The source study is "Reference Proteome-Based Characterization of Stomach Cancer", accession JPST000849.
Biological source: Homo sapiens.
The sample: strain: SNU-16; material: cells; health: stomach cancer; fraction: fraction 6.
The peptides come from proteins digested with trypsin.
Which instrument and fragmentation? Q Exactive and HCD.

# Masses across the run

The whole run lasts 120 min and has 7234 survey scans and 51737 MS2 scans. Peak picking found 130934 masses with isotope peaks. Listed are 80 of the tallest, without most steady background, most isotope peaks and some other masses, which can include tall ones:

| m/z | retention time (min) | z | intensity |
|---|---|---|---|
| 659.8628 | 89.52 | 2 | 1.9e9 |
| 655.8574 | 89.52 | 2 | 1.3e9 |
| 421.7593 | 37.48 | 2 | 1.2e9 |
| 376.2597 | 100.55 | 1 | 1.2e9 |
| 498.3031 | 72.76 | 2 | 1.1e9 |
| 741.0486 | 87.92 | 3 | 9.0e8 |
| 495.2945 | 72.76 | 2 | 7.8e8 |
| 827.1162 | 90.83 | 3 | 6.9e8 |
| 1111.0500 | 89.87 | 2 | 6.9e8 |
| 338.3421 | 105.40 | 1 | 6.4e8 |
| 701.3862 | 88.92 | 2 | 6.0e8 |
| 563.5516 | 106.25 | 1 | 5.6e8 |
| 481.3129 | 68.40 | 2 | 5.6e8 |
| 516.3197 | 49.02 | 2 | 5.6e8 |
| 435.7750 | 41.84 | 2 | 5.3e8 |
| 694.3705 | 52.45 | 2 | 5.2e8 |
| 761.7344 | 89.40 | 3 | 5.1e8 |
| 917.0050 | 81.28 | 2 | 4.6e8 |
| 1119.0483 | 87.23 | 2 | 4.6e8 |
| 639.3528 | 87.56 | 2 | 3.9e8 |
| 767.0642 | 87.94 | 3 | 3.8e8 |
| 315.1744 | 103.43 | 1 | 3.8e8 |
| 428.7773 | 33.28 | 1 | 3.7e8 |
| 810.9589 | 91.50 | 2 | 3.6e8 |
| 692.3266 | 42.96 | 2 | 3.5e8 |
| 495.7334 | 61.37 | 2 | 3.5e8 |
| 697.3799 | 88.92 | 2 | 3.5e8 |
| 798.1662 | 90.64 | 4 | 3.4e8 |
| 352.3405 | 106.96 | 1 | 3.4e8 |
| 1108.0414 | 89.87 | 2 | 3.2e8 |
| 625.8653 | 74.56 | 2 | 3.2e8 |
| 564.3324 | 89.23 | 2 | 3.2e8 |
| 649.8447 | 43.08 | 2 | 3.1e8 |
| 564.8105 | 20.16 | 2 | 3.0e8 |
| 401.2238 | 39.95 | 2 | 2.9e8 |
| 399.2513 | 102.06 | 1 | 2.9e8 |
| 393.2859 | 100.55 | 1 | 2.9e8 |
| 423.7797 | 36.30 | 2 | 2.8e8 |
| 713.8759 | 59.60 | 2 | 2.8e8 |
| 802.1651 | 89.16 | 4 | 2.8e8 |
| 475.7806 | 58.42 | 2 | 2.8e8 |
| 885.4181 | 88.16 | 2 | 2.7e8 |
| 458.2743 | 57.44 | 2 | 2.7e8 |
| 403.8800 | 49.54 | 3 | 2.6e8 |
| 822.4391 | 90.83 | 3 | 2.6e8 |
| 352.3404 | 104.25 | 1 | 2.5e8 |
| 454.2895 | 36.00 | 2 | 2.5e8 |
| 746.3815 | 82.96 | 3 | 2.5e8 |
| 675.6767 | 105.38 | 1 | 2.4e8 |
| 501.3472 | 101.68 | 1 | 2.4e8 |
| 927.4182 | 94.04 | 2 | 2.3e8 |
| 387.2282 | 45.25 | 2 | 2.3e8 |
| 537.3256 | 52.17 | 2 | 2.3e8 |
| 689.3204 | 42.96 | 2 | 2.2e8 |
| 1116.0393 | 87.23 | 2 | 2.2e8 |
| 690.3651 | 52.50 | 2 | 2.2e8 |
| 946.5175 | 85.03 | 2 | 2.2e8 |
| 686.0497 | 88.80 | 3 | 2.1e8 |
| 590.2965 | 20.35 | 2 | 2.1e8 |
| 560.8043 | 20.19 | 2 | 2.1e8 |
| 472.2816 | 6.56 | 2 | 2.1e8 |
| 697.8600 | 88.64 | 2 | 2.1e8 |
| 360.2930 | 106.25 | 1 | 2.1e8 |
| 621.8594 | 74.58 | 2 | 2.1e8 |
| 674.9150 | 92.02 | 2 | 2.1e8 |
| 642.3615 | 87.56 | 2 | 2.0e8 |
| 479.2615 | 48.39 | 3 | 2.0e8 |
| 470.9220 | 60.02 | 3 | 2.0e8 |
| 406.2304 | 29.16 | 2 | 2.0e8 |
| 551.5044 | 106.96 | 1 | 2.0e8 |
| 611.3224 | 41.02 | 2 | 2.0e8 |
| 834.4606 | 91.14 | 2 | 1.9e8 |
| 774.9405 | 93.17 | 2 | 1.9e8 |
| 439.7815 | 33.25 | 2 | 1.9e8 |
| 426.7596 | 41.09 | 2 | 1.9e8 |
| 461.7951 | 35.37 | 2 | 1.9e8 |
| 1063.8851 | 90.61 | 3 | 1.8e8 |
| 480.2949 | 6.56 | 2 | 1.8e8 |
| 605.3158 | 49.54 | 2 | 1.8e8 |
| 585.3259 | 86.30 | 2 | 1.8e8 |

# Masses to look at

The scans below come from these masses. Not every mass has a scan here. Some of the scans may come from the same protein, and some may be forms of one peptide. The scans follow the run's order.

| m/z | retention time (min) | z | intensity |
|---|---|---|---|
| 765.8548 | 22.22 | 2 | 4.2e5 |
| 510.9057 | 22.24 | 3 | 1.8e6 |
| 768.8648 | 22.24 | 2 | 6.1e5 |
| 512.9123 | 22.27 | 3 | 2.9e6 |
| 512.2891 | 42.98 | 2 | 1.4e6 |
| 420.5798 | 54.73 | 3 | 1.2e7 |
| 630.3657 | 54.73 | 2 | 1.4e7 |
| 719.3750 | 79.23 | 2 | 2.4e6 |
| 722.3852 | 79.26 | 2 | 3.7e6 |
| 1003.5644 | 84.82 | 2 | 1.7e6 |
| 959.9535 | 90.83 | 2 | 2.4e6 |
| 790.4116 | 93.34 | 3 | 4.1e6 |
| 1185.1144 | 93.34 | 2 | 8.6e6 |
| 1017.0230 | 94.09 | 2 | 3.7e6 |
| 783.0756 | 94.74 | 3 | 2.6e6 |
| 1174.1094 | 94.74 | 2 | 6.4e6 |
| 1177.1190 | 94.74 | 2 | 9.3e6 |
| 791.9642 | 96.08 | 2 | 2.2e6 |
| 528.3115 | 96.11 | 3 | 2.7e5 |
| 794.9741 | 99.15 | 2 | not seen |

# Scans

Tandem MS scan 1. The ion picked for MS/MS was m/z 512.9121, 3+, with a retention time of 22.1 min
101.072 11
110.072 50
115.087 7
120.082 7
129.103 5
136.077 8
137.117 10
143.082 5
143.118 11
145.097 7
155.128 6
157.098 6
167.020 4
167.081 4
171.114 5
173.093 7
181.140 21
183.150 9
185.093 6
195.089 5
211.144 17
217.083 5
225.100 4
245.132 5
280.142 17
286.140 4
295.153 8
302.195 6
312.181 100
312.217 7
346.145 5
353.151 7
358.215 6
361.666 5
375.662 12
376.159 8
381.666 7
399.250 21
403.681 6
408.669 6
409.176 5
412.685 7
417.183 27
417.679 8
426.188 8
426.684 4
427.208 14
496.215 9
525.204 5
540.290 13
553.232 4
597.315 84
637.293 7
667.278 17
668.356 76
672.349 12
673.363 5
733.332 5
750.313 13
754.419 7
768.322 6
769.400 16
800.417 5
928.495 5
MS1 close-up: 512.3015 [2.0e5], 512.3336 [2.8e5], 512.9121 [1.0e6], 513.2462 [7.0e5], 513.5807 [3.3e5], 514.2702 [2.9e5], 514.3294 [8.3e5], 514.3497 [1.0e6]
Interpretation: AAHSEGNTTAGLDMR[Label:13C(6)] [99%]
Protein: T-complex protein 1 subunit beta (CCT2, P78371)
Assigned peaks: imm H at 110.072, a2+ at 115.087, b2+ at 143.082, internal GL-CO at 143.118, internal TA-CO at 145.097, internal GL at 171.114, internal TA at 173.093, y1+ at 181.140, internal SE at 217.083, internal HS at 225.100, b3+ at 280.142, internal GLD at 286.140, y2-NH3+ at 295.153, y2+ at 312.181, b8-H2O++ at 375.662, b8-NH3++ at 376.159, internal GLDM at 417.183, b9-H2O++ at 426.188, b9-NH3++ at 426.684, y3+ at 427.208, b5+ at 496.215, y4+ at 540.290, b6+ at 553.232, y5+ at 597.315, b7+ at 667.278, y6+ at 668.356, y14++ at 733.332, b8-H2O+ at 750.313, b8+ at 768.322, y7+ at 769.400

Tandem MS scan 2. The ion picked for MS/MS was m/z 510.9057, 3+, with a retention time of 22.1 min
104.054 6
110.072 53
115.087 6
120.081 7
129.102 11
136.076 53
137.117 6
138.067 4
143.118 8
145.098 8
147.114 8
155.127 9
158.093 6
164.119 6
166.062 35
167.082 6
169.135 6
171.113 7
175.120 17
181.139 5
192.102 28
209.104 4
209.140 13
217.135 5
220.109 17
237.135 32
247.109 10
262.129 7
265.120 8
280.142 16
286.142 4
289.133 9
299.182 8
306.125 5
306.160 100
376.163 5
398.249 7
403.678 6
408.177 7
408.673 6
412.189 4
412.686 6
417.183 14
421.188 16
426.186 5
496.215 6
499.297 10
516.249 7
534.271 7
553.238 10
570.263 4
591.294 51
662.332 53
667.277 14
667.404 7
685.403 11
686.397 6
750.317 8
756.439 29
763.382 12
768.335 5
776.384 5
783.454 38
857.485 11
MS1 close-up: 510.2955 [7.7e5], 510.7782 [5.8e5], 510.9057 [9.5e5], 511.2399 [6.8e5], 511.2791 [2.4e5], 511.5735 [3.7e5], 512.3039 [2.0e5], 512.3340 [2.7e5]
Against scan 1, the neutral mass is about 6.02 Da lighter. Recurring here: scan 1's b3+, b5+, b6+, b7+ and b8+. Shifted by that mass: scan 1's y1+ to 175.120, y2+ to 306.160, y3+ to 421.188, y4+ to 534.271, y5+ to 591.294.
Interpretation: AAHSEGNTTAGLDMR [99%]
Protein: T-complex protein 1 subunit beta (CCT2, P78371)
Assigned peaks: imm M at 104.054, imm H at 110.072, a2+ at 115.087, internal GL-CO at 143.118, y1-NH3+ at 158.093, internal GL at 171.113, y1+ at 175.120, internal AH at 209.104, b3-H2O+ at 262.129, b3+ at 280.142, internal GLD at 286.142, y2-NH3+ at 289.133, y2+ at 306.160, internal GLDM at 417.183, y3+ at 421.188, b9-H2O++ at 426.186, b5+ at 496.215, y4+ at 534.271, b6+ at 553.238, y5+ at 591.294, y6+ at 662.332, b7+ at 667.277, b8-H2O+ at 750.317, y7+ at 763.382, b8+ at 768.335

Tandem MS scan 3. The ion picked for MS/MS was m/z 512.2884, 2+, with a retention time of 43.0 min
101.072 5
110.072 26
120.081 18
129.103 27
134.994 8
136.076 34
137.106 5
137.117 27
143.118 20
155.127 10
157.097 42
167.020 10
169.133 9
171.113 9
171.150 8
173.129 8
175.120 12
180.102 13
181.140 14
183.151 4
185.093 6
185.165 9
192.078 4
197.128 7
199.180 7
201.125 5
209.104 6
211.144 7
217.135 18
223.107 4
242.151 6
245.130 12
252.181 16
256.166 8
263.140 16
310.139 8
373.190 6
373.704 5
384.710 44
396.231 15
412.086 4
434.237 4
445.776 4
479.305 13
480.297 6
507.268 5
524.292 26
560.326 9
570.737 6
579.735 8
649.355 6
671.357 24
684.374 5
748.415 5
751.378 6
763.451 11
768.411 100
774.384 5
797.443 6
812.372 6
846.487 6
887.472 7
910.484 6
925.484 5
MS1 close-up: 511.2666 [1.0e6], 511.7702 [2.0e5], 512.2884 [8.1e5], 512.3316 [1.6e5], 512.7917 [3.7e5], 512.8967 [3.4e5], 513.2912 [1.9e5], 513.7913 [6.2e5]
Interpretation: GVVPFQAGSR[Label:13C(6)] [99%]
Protein: Zinc finger CCCH-type antiviral protein 1 (ZC3HAV1, Q7Z2W4)
Assigned peaks: imm Q at 101.072, imm F at 120.081, a2+ at 129.103, b2+ at 157.097, internal VP-CO at 169.133, y1+ at 181.140, internal VP at 197.128, internal PF-CO at 217.135, internal PF at 245.130, b3+ at 256.166, internal PFQ at 373.190, y7++ at 384.710, y4+ at 396.231, y5-NH3+ at 507.268, y5+ at 524.292, y6+ at 671.357, y7-NH3+ at 751.378, y7+ at 768.411

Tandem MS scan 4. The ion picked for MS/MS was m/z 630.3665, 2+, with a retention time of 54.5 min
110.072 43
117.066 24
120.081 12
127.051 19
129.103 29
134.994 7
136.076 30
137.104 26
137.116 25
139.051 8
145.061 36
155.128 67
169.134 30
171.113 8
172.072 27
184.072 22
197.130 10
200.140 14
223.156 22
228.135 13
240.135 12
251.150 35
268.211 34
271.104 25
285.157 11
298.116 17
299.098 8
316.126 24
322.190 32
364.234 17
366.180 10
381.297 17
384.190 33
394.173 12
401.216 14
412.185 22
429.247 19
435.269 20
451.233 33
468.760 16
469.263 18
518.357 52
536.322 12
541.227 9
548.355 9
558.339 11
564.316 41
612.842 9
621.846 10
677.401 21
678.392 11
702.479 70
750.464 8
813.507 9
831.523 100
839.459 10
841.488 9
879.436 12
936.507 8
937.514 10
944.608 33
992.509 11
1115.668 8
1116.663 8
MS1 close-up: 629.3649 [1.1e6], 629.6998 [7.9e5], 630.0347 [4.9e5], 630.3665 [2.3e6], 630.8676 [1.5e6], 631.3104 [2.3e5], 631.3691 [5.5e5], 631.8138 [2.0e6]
Interpretation: GSGNLEAIHIIK[Label:13C(6)15N(2)] [99%]
Protein: T-complex protein 1 subunit beta (CCT2, P78371)
Assigned peaks: imm H at 110.072, a2+ at 117.066, b2-H2O+ at 127.051, y1-H2O+ at 137.116, b2+ at 145.061, y1+ at 155.128, internal GN at 172.072, b3-H2O+ at 184.072, internal NL-CO at 200.140, internal IH-CO at 223.156, internal NL at 228.135, internal IH at 251.150, y2+ at 268.211, internal GNL at 285.157, b4-H2O+ at 298.116, b4-NH3+ at 299.098, b4+ at 316.126, internal AIH at 322.190, internal IHI at 364.234, y3+ at 381.297, b5-NH3+ at 412.185, internal EAIH at 451.233, y4+ at 518.357, b6-NH3+ at 541.227, y10++ at 558.339, prec-NH3++ at 621.846, y6+ at 702.479, y7-H2O+ at 813.507, y7+ at 831.523, b9+ at 879.436, y8+ at 944.608, b10+ at 992.509, y10+ at 1115.668, y10+ isotope at 1116.663

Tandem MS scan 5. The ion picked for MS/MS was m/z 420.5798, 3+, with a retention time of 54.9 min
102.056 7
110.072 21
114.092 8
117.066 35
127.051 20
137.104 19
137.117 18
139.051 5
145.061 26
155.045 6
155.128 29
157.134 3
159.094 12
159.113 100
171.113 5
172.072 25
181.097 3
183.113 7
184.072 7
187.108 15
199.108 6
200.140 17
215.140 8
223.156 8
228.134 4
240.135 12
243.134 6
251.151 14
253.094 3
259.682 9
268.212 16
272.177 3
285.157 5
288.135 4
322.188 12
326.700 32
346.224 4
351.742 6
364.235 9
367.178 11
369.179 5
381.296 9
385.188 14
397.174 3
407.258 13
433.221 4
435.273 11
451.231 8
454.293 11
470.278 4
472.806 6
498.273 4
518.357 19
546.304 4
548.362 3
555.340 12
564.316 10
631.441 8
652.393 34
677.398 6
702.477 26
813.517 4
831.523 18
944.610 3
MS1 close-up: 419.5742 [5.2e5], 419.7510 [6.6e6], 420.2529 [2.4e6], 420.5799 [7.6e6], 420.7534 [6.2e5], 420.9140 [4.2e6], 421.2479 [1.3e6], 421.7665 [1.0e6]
The same neutral mass as scan 4, in a different charge state and at about the same time. Shared peaks include scan 4's b2+, y1+, y2+, y3+, y4+, y6+, y7+ and y8+.
Interpretation: GSGNLEAIHIIK[Label:13C(6)15N(2)] [99%]
Protein: T-complex protein 1 subunit beta (CCT2, P78371)
Assigned peaks: imm E at 102.056, imm H at 110.072, a2+ at 117.066, b2-H2O+ at 127.051, y1-H2O+ at 137.117, b2+ at 145.061, y1+ at 155.128, b3-H2O+ at 184.072, y4++ at 259.682, y2+ at 268.212, internal GNL at 285.157, internal AIH at 322.188, y6++ at 351.742, internal IHI at 364.235, y3+ at 381.296, y7-H2O++ at 407.258, internal AIHI at 435.273, internal EAIH at 451.231, y8++ at 472.806, y4+ at 518.357, y5+ at 631.441, y6+ at 702.477, y7-H2O+ at 813.517, y7+ at 831.523, y8+ at 944.610

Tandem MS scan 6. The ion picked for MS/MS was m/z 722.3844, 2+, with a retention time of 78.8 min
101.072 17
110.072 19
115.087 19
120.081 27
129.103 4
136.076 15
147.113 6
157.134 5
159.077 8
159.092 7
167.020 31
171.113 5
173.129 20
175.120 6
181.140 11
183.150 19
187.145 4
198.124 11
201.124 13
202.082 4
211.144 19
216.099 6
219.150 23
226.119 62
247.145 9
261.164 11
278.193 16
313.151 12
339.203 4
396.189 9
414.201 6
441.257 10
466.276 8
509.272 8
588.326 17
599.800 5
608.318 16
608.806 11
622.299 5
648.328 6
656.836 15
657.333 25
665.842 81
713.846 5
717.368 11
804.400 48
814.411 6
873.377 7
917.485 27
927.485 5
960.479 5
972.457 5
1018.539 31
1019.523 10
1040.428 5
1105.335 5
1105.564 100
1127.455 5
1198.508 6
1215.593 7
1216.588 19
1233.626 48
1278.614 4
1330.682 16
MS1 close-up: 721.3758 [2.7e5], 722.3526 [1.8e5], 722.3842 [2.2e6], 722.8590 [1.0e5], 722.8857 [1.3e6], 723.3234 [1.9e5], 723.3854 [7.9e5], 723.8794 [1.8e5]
Interpretation: IPQSTLSEFYPR[Label:13C(6)] [99%]
Protein: V-type proton ATPase subunit B, brain isoform (ATP6V1B2, P21281)
Assigned peaks: imm Q at 101.072, imm F at 120.081, imm Y at 136.076, internal LS-CO at 173.129, y1+ at 181.140, a2+ at 183.150, internal PQ-CO at 198.124, internal LS at 201.124, b2+ at 211.144, internal QS at 216.099, internal PQ at 226.119, y2-NH3+ at 261.164, y2+ at 278.193, internal PQS at 313.151, b3+ at 339.203, internal PQST at 414.201, y3+ at 441.257, b5-H2O+ at 509.272, y4+ at 588.326, y10-NH3++ at 608.806, y11-H2O++ at 656.836, y11-NH3++ at 657.333, y11++ at 665.842, y5+ at 717.368, y6+ at 804.400, y7+ at 917.485, y8+ at 1018.539, y9+ at 1105.564, y10-NH3+ at 1216.588, y10+ at 1233.626, y11+ at 1330.682

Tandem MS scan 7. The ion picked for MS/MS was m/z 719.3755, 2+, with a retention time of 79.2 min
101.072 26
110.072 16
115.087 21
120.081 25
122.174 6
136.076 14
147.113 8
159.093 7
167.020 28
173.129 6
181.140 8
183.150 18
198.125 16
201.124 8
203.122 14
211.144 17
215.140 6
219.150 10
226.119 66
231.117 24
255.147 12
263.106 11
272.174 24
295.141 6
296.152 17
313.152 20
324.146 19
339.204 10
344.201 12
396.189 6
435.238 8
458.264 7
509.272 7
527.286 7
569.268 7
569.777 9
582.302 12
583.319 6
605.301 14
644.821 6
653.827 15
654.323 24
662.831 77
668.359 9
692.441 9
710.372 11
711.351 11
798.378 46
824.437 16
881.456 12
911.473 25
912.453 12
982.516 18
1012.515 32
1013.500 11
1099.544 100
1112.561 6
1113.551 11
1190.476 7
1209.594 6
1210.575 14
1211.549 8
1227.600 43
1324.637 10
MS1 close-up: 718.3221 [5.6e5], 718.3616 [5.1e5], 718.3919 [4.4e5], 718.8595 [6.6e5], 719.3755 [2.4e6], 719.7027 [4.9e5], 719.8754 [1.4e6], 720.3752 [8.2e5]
Relative to scan 6, the neutral mass is about 6.02 Da lighter. The peaks in common include that scan's b2+ and b3+. Moved by the same mass: that scan's y2+ to 272.174, y3+ to 435.238, y4+ to 582.302, y5+ to 711.351, y6+ to 798.378.
Interpretation: IPQSTLSEFYPR [99%]
Protein: V-type proton ATPase subunit B, brain isoform (ATP6V1B2, P21281)
Assigned peaks: imm Q at 101.072, imm F at 120.081, imm Y at 136.076, internal LS-CO at 173.129, a2+ at 183.150, internal PQ-CO at 198.125, internal LS at 201.124, b2+ at 211.144, internal TL at 215.140, internal PQ at 226.119, y2-NH3+ at 255.147, y2+ at 272.174, internal PQS-H2O at 295.141, internal PQS at 313.152, b3+ at 339.204, y3+ at 435.238, b5-H2O+ at 509.272, b5+ at 527.286, y4+ at 582.302, y10-H2O++ at 605.301, y11-H2O++ at 653.827, y11-NH3++ at 654.323, y11++ at 662.831, prec-H2O++ at 710.372, y5+ at 711.351, y6+ at 798.378, y7+ at 911.473, y8+ at 1012.515, y9+ at 1099.544, y10-H2O+ at 1209.594, y10-NH3+ at 1210.575, y10+ at 1227.600, y11+ at 1324.637

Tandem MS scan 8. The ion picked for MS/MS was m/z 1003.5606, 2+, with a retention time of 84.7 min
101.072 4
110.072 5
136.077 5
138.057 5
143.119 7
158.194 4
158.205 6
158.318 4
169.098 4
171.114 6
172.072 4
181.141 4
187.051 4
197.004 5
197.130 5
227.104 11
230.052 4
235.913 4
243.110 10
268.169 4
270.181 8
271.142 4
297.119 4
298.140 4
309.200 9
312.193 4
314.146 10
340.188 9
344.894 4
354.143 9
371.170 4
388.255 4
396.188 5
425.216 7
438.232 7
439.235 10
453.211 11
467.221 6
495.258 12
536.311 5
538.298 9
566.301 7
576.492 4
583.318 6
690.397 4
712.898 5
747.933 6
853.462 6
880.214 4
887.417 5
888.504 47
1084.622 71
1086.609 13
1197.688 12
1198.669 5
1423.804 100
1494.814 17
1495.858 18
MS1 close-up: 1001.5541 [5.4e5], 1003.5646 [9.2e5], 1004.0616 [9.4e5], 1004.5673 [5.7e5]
Interpretation: GIVNGAAPELPVPTGGPAVGAR[Label:13C(6)] [90%]
Protein: V-type proton ATPase subunit B, brain isoform (ATP6V1B2, P21281)
Assigned peaks: a2+ at 143.119, internal AP at 169.098, b2+ at 171.114, internal NG at 172.072, y1+ at 181.141, internal PV at 197.130, internal PE at 227.104, internal NGA at 243.110, b3+ at 270.181, internal VNG at 271.142, internal APE at 298.140, y3+ at 309.200, internal NGAA at 314.146, internal PEL at 340.188, b6-NH3+ at 495.258, internal PELPV at 536.311, b7-NH3+ at 566.301, b7+ at 583.318, y8+ at 690.397, y16++ at 747.933, y10+ at 888.504, y12+ at 1084.622, y13+ at 1197.688, b13-NH3+ at 1198.669, y15+ at 1423.804, y16+ at 1494.814

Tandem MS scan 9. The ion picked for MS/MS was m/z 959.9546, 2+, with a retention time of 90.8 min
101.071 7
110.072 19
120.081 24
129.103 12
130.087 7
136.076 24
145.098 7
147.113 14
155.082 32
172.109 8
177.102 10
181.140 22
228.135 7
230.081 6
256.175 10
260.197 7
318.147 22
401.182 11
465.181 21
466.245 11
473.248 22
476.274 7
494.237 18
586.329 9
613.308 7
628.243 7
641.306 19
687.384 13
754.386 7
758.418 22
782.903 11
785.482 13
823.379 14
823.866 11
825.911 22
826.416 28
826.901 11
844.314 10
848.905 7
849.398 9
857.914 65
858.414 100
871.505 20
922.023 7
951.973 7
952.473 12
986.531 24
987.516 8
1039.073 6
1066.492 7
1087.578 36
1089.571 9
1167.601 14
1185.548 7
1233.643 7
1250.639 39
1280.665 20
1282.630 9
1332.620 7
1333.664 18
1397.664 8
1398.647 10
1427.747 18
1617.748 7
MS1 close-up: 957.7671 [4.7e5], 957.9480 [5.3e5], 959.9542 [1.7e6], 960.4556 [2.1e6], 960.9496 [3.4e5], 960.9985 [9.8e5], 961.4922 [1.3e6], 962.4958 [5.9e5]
Interpretation: GFPGYM[Oxidation]YTDLATIYER[Label:13C(6)] [99%]
Protein: V-type proton ATPase subunit B, brain isoform (ATP6V1B2, P21281) (or a close relative)
Assigned peaks: imm F at 120.081, imm Y at 136.076, a2+ at 177.102, y1+ at 181.140, internal PGY at 318.147, internal PGYM[Oxidation] at 465.181, y3+ at 473.248, y4+ at 586.329, internal PGYM[Oxidation]Y at 628.243, y5+ at 687.384, y6+ at 758.418, y14-CH4SO++ at 825.911, y14-CH4SO++ isotope at 826.416, y14-H2O++ at 848.905, y14-NH3++ at 849.398, y14++ at 857.914, y14++ isotope at 858.414, y7+ at 871.505, y8+ at 986.531, y9+ at 1087.578, y10+ at 1250.639, y11+ at 1397.664, y13+ at 1617.748

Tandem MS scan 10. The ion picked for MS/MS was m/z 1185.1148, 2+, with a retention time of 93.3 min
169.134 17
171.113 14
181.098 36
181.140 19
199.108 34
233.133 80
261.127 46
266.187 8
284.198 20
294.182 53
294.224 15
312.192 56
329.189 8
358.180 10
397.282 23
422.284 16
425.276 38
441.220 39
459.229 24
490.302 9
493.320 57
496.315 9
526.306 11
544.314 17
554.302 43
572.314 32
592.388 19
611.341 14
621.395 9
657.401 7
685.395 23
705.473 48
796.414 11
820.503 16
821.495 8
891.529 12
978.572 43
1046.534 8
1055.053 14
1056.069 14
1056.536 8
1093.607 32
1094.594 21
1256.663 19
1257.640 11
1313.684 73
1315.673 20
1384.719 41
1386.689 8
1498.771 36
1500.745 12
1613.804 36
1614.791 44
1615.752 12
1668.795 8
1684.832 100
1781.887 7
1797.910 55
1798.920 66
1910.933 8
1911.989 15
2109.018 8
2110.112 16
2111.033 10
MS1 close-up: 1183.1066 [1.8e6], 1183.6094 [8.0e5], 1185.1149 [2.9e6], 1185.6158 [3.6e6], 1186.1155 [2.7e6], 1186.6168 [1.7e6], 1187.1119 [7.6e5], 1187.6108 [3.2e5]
Interpretation: M[Oxidation]LPTIIADNAGYDSADLVAQLR[Label:13C(6)] [99%]
Protein: T-complex protein 1 subunit beta (CCT2, P78371)
Assigned peaks: internal VA at 171.113, internal PT-H2O at 181.098, y1+ at 181.140, internal PT at 199.108, a2+ at 233.133, b2+ at 261.127, internal LVA at 284.198, b3-CH4SO+ at 294.182, y2+ at 294.224, internal LPT at 312.192, b3+ at 358.180, y3+ at 422.284, internal LPTI at 425.276, b4-H2O+ at 441.220, b4+ at 459.229, y4+ at 493.320, internal PTIIA at 496.315, a5+ at 544.314, b5-H2O+ at 554.302, b5+ at 572.314, y5+ at 592.388, internal PTIIAD at 611.341, b6-CH4SO+ at 621.395, a6+ at 657.401, b6+ at 685.395, y6+ at 705.473, y7+ at 820.503, y8+ at 891.529, y9+ at 978.572, y20-NH3++ at 1046.534, y20++ at 1055.053, b10+ at 1056.536, y10+ at 1093.607, y11+ at 1256.663, y12+ at 1313.684, y13+ at 1384.719, y14+ at 1498.771, y15+ at 1613.804, y16+ at 1684.832, y17+ at 1797.910, y17+ isotope at 1798.920

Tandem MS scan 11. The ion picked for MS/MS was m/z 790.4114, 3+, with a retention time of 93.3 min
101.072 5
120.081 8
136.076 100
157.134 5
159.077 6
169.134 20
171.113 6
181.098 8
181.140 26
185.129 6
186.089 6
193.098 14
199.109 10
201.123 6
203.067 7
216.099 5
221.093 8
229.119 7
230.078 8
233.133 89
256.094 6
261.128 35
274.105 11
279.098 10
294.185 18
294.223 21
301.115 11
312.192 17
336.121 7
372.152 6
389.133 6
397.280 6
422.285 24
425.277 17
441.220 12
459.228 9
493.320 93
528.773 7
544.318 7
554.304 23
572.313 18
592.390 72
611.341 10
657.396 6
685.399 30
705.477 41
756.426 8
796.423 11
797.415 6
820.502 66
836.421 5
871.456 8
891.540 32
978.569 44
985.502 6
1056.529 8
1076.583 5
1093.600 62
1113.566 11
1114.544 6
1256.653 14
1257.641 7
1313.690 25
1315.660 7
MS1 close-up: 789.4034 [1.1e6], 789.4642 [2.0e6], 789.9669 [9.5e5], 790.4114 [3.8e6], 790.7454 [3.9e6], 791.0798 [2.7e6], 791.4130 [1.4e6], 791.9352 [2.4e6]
The same neutral mass as scan 10, in a different charge state and at about the same time. The peaks in common include that scan's y5+, y6+, y7+, y8+, y9+, y10+, y11+ and y12+.
Interpretation: M[Oxidation]LPTIIADNAGYDSADLVAQLR[Label:13C(6)] [99%]
Protein: T-complex protein 1 subunit beta (CCT2, P78371)
Assigned peaks: imm Q at 101.072, imm Y at 136.076, internal IA-CO at 157.134, internal SA at 159.077, internal VA at 171.113, internal PT-H2O at 181.098, y1+ at 181.140, internal IA at 185.129, internal NA at 186.089, internal GY-CO at 193.098, internal PT at 199.109, internal DL-CO at 201.123, internal DS at 203.067, internal GY at 221.093, internal DL at 229.119, internal DN at 230.078, a2+ at 233.133, internal DSA-H2O at 256.094, b2+ at 261.128, internal DSA at 274.105, internal YD at 279.098, b3-CH4SO+ at 294.185, y2+ at 294.223, internal ADN at 301.115, internal LPT at 312.192, internal GYD at 336.121, internal ADNA at 372.152, internal DSAD at 389.133, y3+ at 422.285, internal LPTI at 425.277, b4-H2O+ at 441.220, b4+ at 459.228, y4+ at 493.320, a5+ at 544.318, b5-H2O+ at 554.304, b5+ at 572.313, y5+ at 592.390, internal PTIIAD at 611.341, b6+ at 685.399, y6+ at 705.477, b7+ at 756.426, y7+ at 820.502, b8+ at 871.456, y8+ at 891.540, y9+ at 978.569, b9+ at 985.502, y10-NH3+ at 1076.583, y10+ at 1093.600, b11+ at 1113.566, y11+ at 1256.653, y12+ at 1313.690

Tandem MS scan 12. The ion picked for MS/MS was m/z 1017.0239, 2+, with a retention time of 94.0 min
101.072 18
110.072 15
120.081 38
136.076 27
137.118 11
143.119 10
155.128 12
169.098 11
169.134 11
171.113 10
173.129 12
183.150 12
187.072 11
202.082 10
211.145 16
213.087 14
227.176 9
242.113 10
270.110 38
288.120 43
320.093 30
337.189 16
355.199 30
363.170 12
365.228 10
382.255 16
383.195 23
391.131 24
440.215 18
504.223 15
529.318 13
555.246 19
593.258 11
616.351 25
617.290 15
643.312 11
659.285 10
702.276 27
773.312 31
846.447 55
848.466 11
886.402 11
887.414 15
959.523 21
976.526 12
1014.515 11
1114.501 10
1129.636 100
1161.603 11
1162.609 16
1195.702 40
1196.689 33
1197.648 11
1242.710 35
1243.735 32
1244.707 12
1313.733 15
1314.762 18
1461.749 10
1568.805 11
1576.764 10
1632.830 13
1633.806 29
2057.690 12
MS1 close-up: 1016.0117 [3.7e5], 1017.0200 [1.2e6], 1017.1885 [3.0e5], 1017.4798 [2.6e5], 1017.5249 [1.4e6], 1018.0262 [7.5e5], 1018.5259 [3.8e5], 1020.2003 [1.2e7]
Interpretation: EGTIGDM[Oxidation]AILGITESFQVK[Label:13C(6)15N(2)] [99%]
Protein: T-complex protein 1 subunit beta (CCT2, P78371)
Assigned peaks: imm Q at 101.072, imm F at 120.081, y1-H2O+ at 137.118, internal IG-CO at 143.119, y1+ at 155.128, internal IG at 171.113, b2+ at 187.072, internal IL at 227.176, b3-H2O+ at 270.110, b3+ at 288.120, internal GDM[Oxidation] at 320.093, y3-NH3+ at 365.228, y3+ at 382.255, b4-H2O+ at 383.195, internal GDM[Oxidation]A at 391.131, b5-H2O+ at 440.215, y4+ at 529.318, b6-H2O+ at 555.246, y5+ at 616.351, b7-H2O+ at 702.276, b8-H2O+ at 773.312, y7+ at 846.447, b9-H2O+ at 886.402, y8+ at 959.523, y10+ at 1129.636, y11+ at 1242.710, y12+ at 1313.733, y15+ at 1632.830, b16-H2O+ at 1633.806

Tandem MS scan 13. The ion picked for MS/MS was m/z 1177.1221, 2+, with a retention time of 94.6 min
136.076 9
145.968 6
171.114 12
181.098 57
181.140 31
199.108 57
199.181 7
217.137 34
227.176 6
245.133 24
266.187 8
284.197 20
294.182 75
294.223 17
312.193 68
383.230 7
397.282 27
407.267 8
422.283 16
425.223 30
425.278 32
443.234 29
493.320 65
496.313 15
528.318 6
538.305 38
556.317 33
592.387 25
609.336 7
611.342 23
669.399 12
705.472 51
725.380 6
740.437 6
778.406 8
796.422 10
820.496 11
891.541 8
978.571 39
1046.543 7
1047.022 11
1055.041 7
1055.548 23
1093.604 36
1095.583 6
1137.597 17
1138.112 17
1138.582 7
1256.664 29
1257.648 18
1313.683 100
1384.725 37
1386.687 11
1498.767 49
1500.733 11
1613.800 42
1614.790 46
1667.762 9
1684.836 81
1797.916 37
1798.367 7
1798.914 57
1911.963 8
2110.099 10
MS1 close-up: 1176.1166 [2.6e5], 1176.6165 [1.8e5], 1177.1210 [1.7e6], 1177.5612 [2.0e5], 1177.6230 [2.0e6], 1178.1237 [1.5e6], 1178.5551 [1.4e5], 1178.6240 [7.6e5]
Relative to scan 11, this peptide measures about 15.98 Da lighter. Shared peaks include that scan's y5+, y6+, y7+, y8+, y9+, y10+, y11+ and y12+. Shifted by that mass: that scan's b4+ to 443.234, b5+ to 556.317, b7+ to 740.437.
Interpretation: MLPTIIADNAGYDSADLVAQLR[Label:13C(6)] [90%]
Protein: T-complex protein 1 subunit beta (CCT2, P78371)
Assigned peaks: imm Y at 136.076, internal VA at 171.114, internal PT-H2O at 181.098, y1+ at 181.140, internal PT at 199.108, internal II-CO at 199.181, a2+ at 217.137, internal II at 227.176, b2+ at 245.133, internal LVA at 284.197, internal LPT-H2O at 294.182, y2+ at 294.223, internal LPT at 312.193, y3+ at 422.283, b4-H2O+ at 425.223, internal LPTI at 425.278, b4+ at 443.234, y4+ at 493.320, internal PTIIA at 496.313, b5-H2O+ at 538.305, b5+ at 556.317, y5+ at 592.387, internal PTIIAD at 611.342, b6+ at 669.399, y6+ at 705.472, b7+ at 740.437, y7+ at 820.496, y8+ at 891.541, y9+ at 978.571, y20-NH3++ at 1046.543, y20++ at 1055.041, y10+ at 1093.604, y11+ at 1256.664, y12+ at 1313.683, y13+ at 1384.725, y14+ at 1498.767, y15+ at 1613.800, y15+ isotope at 1614.790, y16+ at 1684.836, y17+ at 1797.916, y17+ isotope at 1798.914

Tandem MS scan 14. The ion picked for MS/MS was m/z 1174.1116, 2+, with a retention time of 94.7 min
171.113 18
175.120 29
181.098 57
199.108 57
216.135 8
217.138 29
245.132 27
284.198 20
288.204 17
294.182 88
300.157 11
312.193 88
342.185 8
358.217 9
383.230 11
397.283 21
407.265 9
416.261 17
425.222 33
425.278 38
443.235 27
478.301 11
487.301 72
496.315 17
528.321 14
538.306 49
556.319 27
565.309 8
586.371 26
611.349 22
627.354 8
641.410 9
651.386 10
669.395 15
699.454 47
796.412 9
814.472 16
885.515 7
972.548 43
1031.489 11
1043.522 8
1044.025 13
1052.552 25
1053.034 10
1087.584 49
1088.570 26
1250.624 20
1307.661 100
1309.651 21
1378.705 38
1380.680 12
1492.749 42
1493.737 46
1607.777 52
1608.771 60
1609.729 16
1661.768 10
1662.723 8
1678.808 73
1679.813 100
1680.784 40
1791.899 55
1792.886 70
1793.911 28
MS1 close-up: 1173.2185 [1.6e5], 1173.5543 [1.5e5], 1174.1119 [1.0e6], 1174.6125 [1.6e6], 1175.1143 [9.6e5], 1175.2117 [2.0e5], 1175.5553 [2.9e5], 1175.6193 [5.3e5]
Compared with scan 13, this peptide measures about 6.02 Da lighter. Shared peaks include that scan's b2+, b4+, b5+ and b6+. Shifted by that mass: scan 13's y1+ to 175.120, y2+ to 288.204, y3+ to 416.261, y4+ to 487.301, y5+ to 586.371.
Interpretation: MLPTIIADNAGYDSADLVAQLR [90%]
Protein: T-complex protein 1 subunit beta (CCT2, P78371)
Assigned peaks: internal VA at 171.113, y1+ at 175.120, internal PT-H2O at 181.098, internal PT at 199.108, a2+ at 217.138, b2+ at 245.132, internal LVA at 284.198, y2+ at 288.204, internal LPT-H2O at 294.182, internal IAD at 300.157, internal LPT at 312.193, b3+ at 342.185, y3+ at 416.261, b4-H2O+ at 425.222, internal LPTI at 425.278, b4+ at 443.235, y4+ at 487.301, internal PTIIA at 496.315, a5+ at 528.321, b5-H2O+ at 538.306, b5+ at 556.319, y5+ at 586.371, a6+ at 641.410, b6-H2O+ at 651.386, b6+ at 669.395, y6+ at 699.454, y7+ at 814.472, y8+ at 885.515, y9+ at 972.548, y20-NH3++ at 1043.522, y20-NH3++ isotope at 1044.025, y10+ at 1087.584, y11+ at 1250.624, y12+ at 1307.661, y13+ at 1378.705, y14+ at 1492.749, y15+ at 1607.777, y15+ isotope at 1608.771, y16-NH3+ at 1661.768, y16+ at 1678.808, y16+ isotope at 1679.813, y17+ at 1791.899

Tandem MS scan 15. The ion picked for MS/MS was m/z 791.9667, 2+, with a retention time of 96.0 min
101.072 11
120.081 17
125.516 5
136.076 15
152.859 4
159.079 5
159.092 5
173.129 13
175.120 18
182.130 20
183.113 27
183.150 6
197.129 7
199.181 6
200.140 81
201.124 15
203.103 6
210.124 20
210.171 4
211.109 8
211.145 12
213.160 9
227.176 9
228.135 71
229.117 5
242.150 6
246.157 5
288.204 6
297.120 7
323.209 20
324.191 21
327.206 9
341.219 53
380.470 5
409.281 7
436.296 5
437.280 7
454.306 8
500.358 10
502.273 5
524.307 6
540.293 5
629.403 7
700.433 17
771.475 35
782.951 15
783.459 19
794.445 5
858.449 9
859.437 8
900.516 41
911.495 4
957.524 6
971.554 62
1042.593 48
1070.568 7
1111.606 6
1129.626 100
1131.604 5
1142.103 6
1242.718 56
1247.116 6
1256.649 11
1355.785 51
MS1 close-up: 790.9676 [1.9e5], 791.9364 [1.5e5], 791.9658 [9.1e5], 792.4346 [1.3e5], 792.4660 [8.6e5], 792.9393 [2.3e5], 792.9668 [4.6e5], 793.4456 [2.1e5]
Interpretation: QVLLSAAEAAEVILR [99%]
Protein: T-complex protein 1 subunit beta (CCT2, P78371)
Assigned peaks: a1+ at 101.072, internal SA at 159.079, internal LS-CO at 173.129, y1+ at 175.120, internal LS-H2O at 183.113, internal LL-CO at 199.181, a2+ at 200.140, internal LS at 201.124, b2-H2O+ at 210.124, b2-NH3+ at 211.109, internal VL at 213.160, internal LL at 227.176, b2+ at 228.135, internal EV at 229.117, y2+ at 288.204, b3-H2O+ at 323.209, b3-NH3+ at 324.191, b3+ at 341.219, b4-H2O+ at 436.296, b4-NH3+ at 437.280, b4+ at 454.306, y4+ at 500.358, b5-NH3+ at 524.307, y5+ at 629.403, y6+ at 700.433, y7+ at 771.475, prec-NH3++ at 783.459, b8-H2O+ at 794.445, y8+ at 900.516, y9+ at 971.554, y10+ at 1042.593, y11-H2O+ at 1111.606, y11+ at 1129.626, y12+ at 1242.718, y13+ at 1355.785

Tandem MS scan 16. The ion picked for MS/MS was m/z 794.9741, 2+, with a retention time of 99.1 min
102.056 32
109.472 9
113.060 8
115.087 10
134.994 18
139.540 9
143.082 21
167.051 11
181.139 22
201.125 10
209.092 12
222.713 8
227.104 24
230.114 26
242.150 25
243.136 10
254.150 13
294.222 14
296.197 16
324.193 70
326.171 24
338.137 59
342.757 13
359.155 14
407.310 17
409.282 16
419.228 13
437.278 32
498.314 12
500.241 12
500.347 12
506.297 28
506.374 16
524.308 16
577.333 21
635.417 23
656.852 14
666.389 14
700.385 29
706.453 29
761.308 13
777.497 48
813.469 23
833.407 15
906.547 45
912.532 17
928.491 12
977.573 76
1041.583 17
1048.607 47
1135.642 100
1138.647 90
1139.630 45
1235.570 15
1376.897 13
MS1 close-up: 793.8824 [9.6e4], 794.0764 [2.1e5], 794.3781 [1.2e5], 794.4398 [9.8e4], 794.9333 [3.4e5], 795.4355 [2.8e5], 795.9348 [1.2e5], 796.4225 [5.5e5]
Against scan 15, this peptide measures about 6.01 Da heavier. Moved by the same mass: scan 15's y1+ to 181.139, y2+ to 294.222, y4+ to 506.374, y5+ to 635.417, y6+ to 706.453.
Interpretation: QVLLSAAEAAEVILR[Label:13C(6)] [99%]
Protein: T-complex protein 1 subunit beta (CCT2, P78371)
Assigned peaks: imm E at 102.056, internal AA-CO at 115.087, internal AA at 143.082, y1+ at 181.139, internal LS at 201.125, internal SAA at 230.114, y2+ at 294.222, b3-NH3+ at 324.193, internal SAAE at 359.155, y3+ at 407.310, b4-NH3+ at 437.278, y4+ at 506.374, b5-NH3+ at 524.308, y5+ at 635.417, b7-NH3+ at 666.389, y6+ at 706.453, y7+ at 777.497, y8+ at 906.547, y9+ at 977.573, y10+ at 1048.607, y11+ at 1135.642

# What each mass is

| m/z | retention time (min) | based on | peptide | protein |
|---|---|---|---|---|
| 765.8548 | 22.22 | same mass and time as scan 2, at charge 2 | AAHSEGNTTAGLDMR | CCT2 |
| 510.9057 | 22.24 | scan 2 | AAHSEGNTTAGLDMR | CCT2 |
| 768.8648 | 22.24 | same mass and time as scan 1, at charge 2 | AAHSEGNTTAGLDMR[Label:13C(6)] | CCT2 |
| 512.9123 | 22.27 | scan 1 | AAHSEGNTTAGLDMR[Label:13C(6)] | CCT2 |
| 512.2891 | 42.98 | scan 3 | GVVPFQAGSR[Label:13C(6)] | ZC3HAV1 |
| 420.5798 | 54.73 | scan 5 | GSGNLEAIHIIK[Label:13C(6)15N(2)] | CCT2 |
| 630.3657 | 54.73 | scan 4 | GSGNLEAIHIIK[Label:13C(6)15N(2)] | CCT2 |
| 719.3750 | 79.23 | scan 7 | IPQSTLSEFYPR | ATP6V1B2 |
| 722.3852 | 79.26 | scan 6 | IPQSTLSEFYPR[Label:13C(6)] | ATP6V1B2 |
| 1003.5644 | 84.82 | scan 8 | GIVNGAAPELPVPTGGPAVGAR[Label:13C(6)] | ATP6V1B2 |
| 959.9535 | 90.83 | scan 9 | GFPGYM[Oxidation]YTDLATIYER[Label:13C(6)] | ATP6V1B2 (or a close relative) |
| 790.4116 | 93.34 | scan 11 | M[Oxidation]LPTIIADNAGYDSADLVAQLR[Label:13C(6)] | CCT2 |
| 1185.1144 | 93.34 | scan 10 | M[Oxidation]LPTIIADNAGYDSADLVAQLR[Label:13C(6)] | CCT2 |
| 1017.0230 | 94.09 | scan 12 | EGTIGDM[Oxidation]AILGITESFQVK[Label:13C(6)15N(2)] | CCT2 |
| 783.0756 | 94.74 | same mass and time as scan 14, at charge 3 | MLPTIIADNAGYDSADLVAQLR | CCT2 |
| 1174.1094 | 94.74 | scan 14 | MLPTIIADNAGYDSADLVAQLR | CCT2 |
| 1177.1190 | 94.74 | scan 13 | MLPTIIADNAGYDSADLVAQLR[Label:13C(6)] | CCT2 |
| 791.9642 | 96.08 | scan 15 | QVLLSAAEAAEVILR | CCT2 |
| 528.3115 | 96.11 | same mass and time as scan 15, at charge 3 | QVLLSAAEAAEVILR | CCT2 |
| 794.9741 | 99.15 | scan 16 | QVLLSAAEAAEVILR[Label:13C(6)] | CCT2 |

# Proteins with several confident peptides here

- Scans 1, 2, 4, 5, 10, 11, 12, 13, 14, 15 and 16: 5 peptides of T-complex protein 1 subunit beta (CCT2, P78371). These scans cover residues 192-203, 445-500 and 502-516 of its 535 residues.
- Scans 6, 7, 8 and 9: 3 peptides of V-type proton ATPase subunit B, brain isoform (ATP6V1B2, P21281). These scans cover residues 8-29, 322-337 and 495-506 of its 511 residues. 1 of the peptides could also come from a close relative.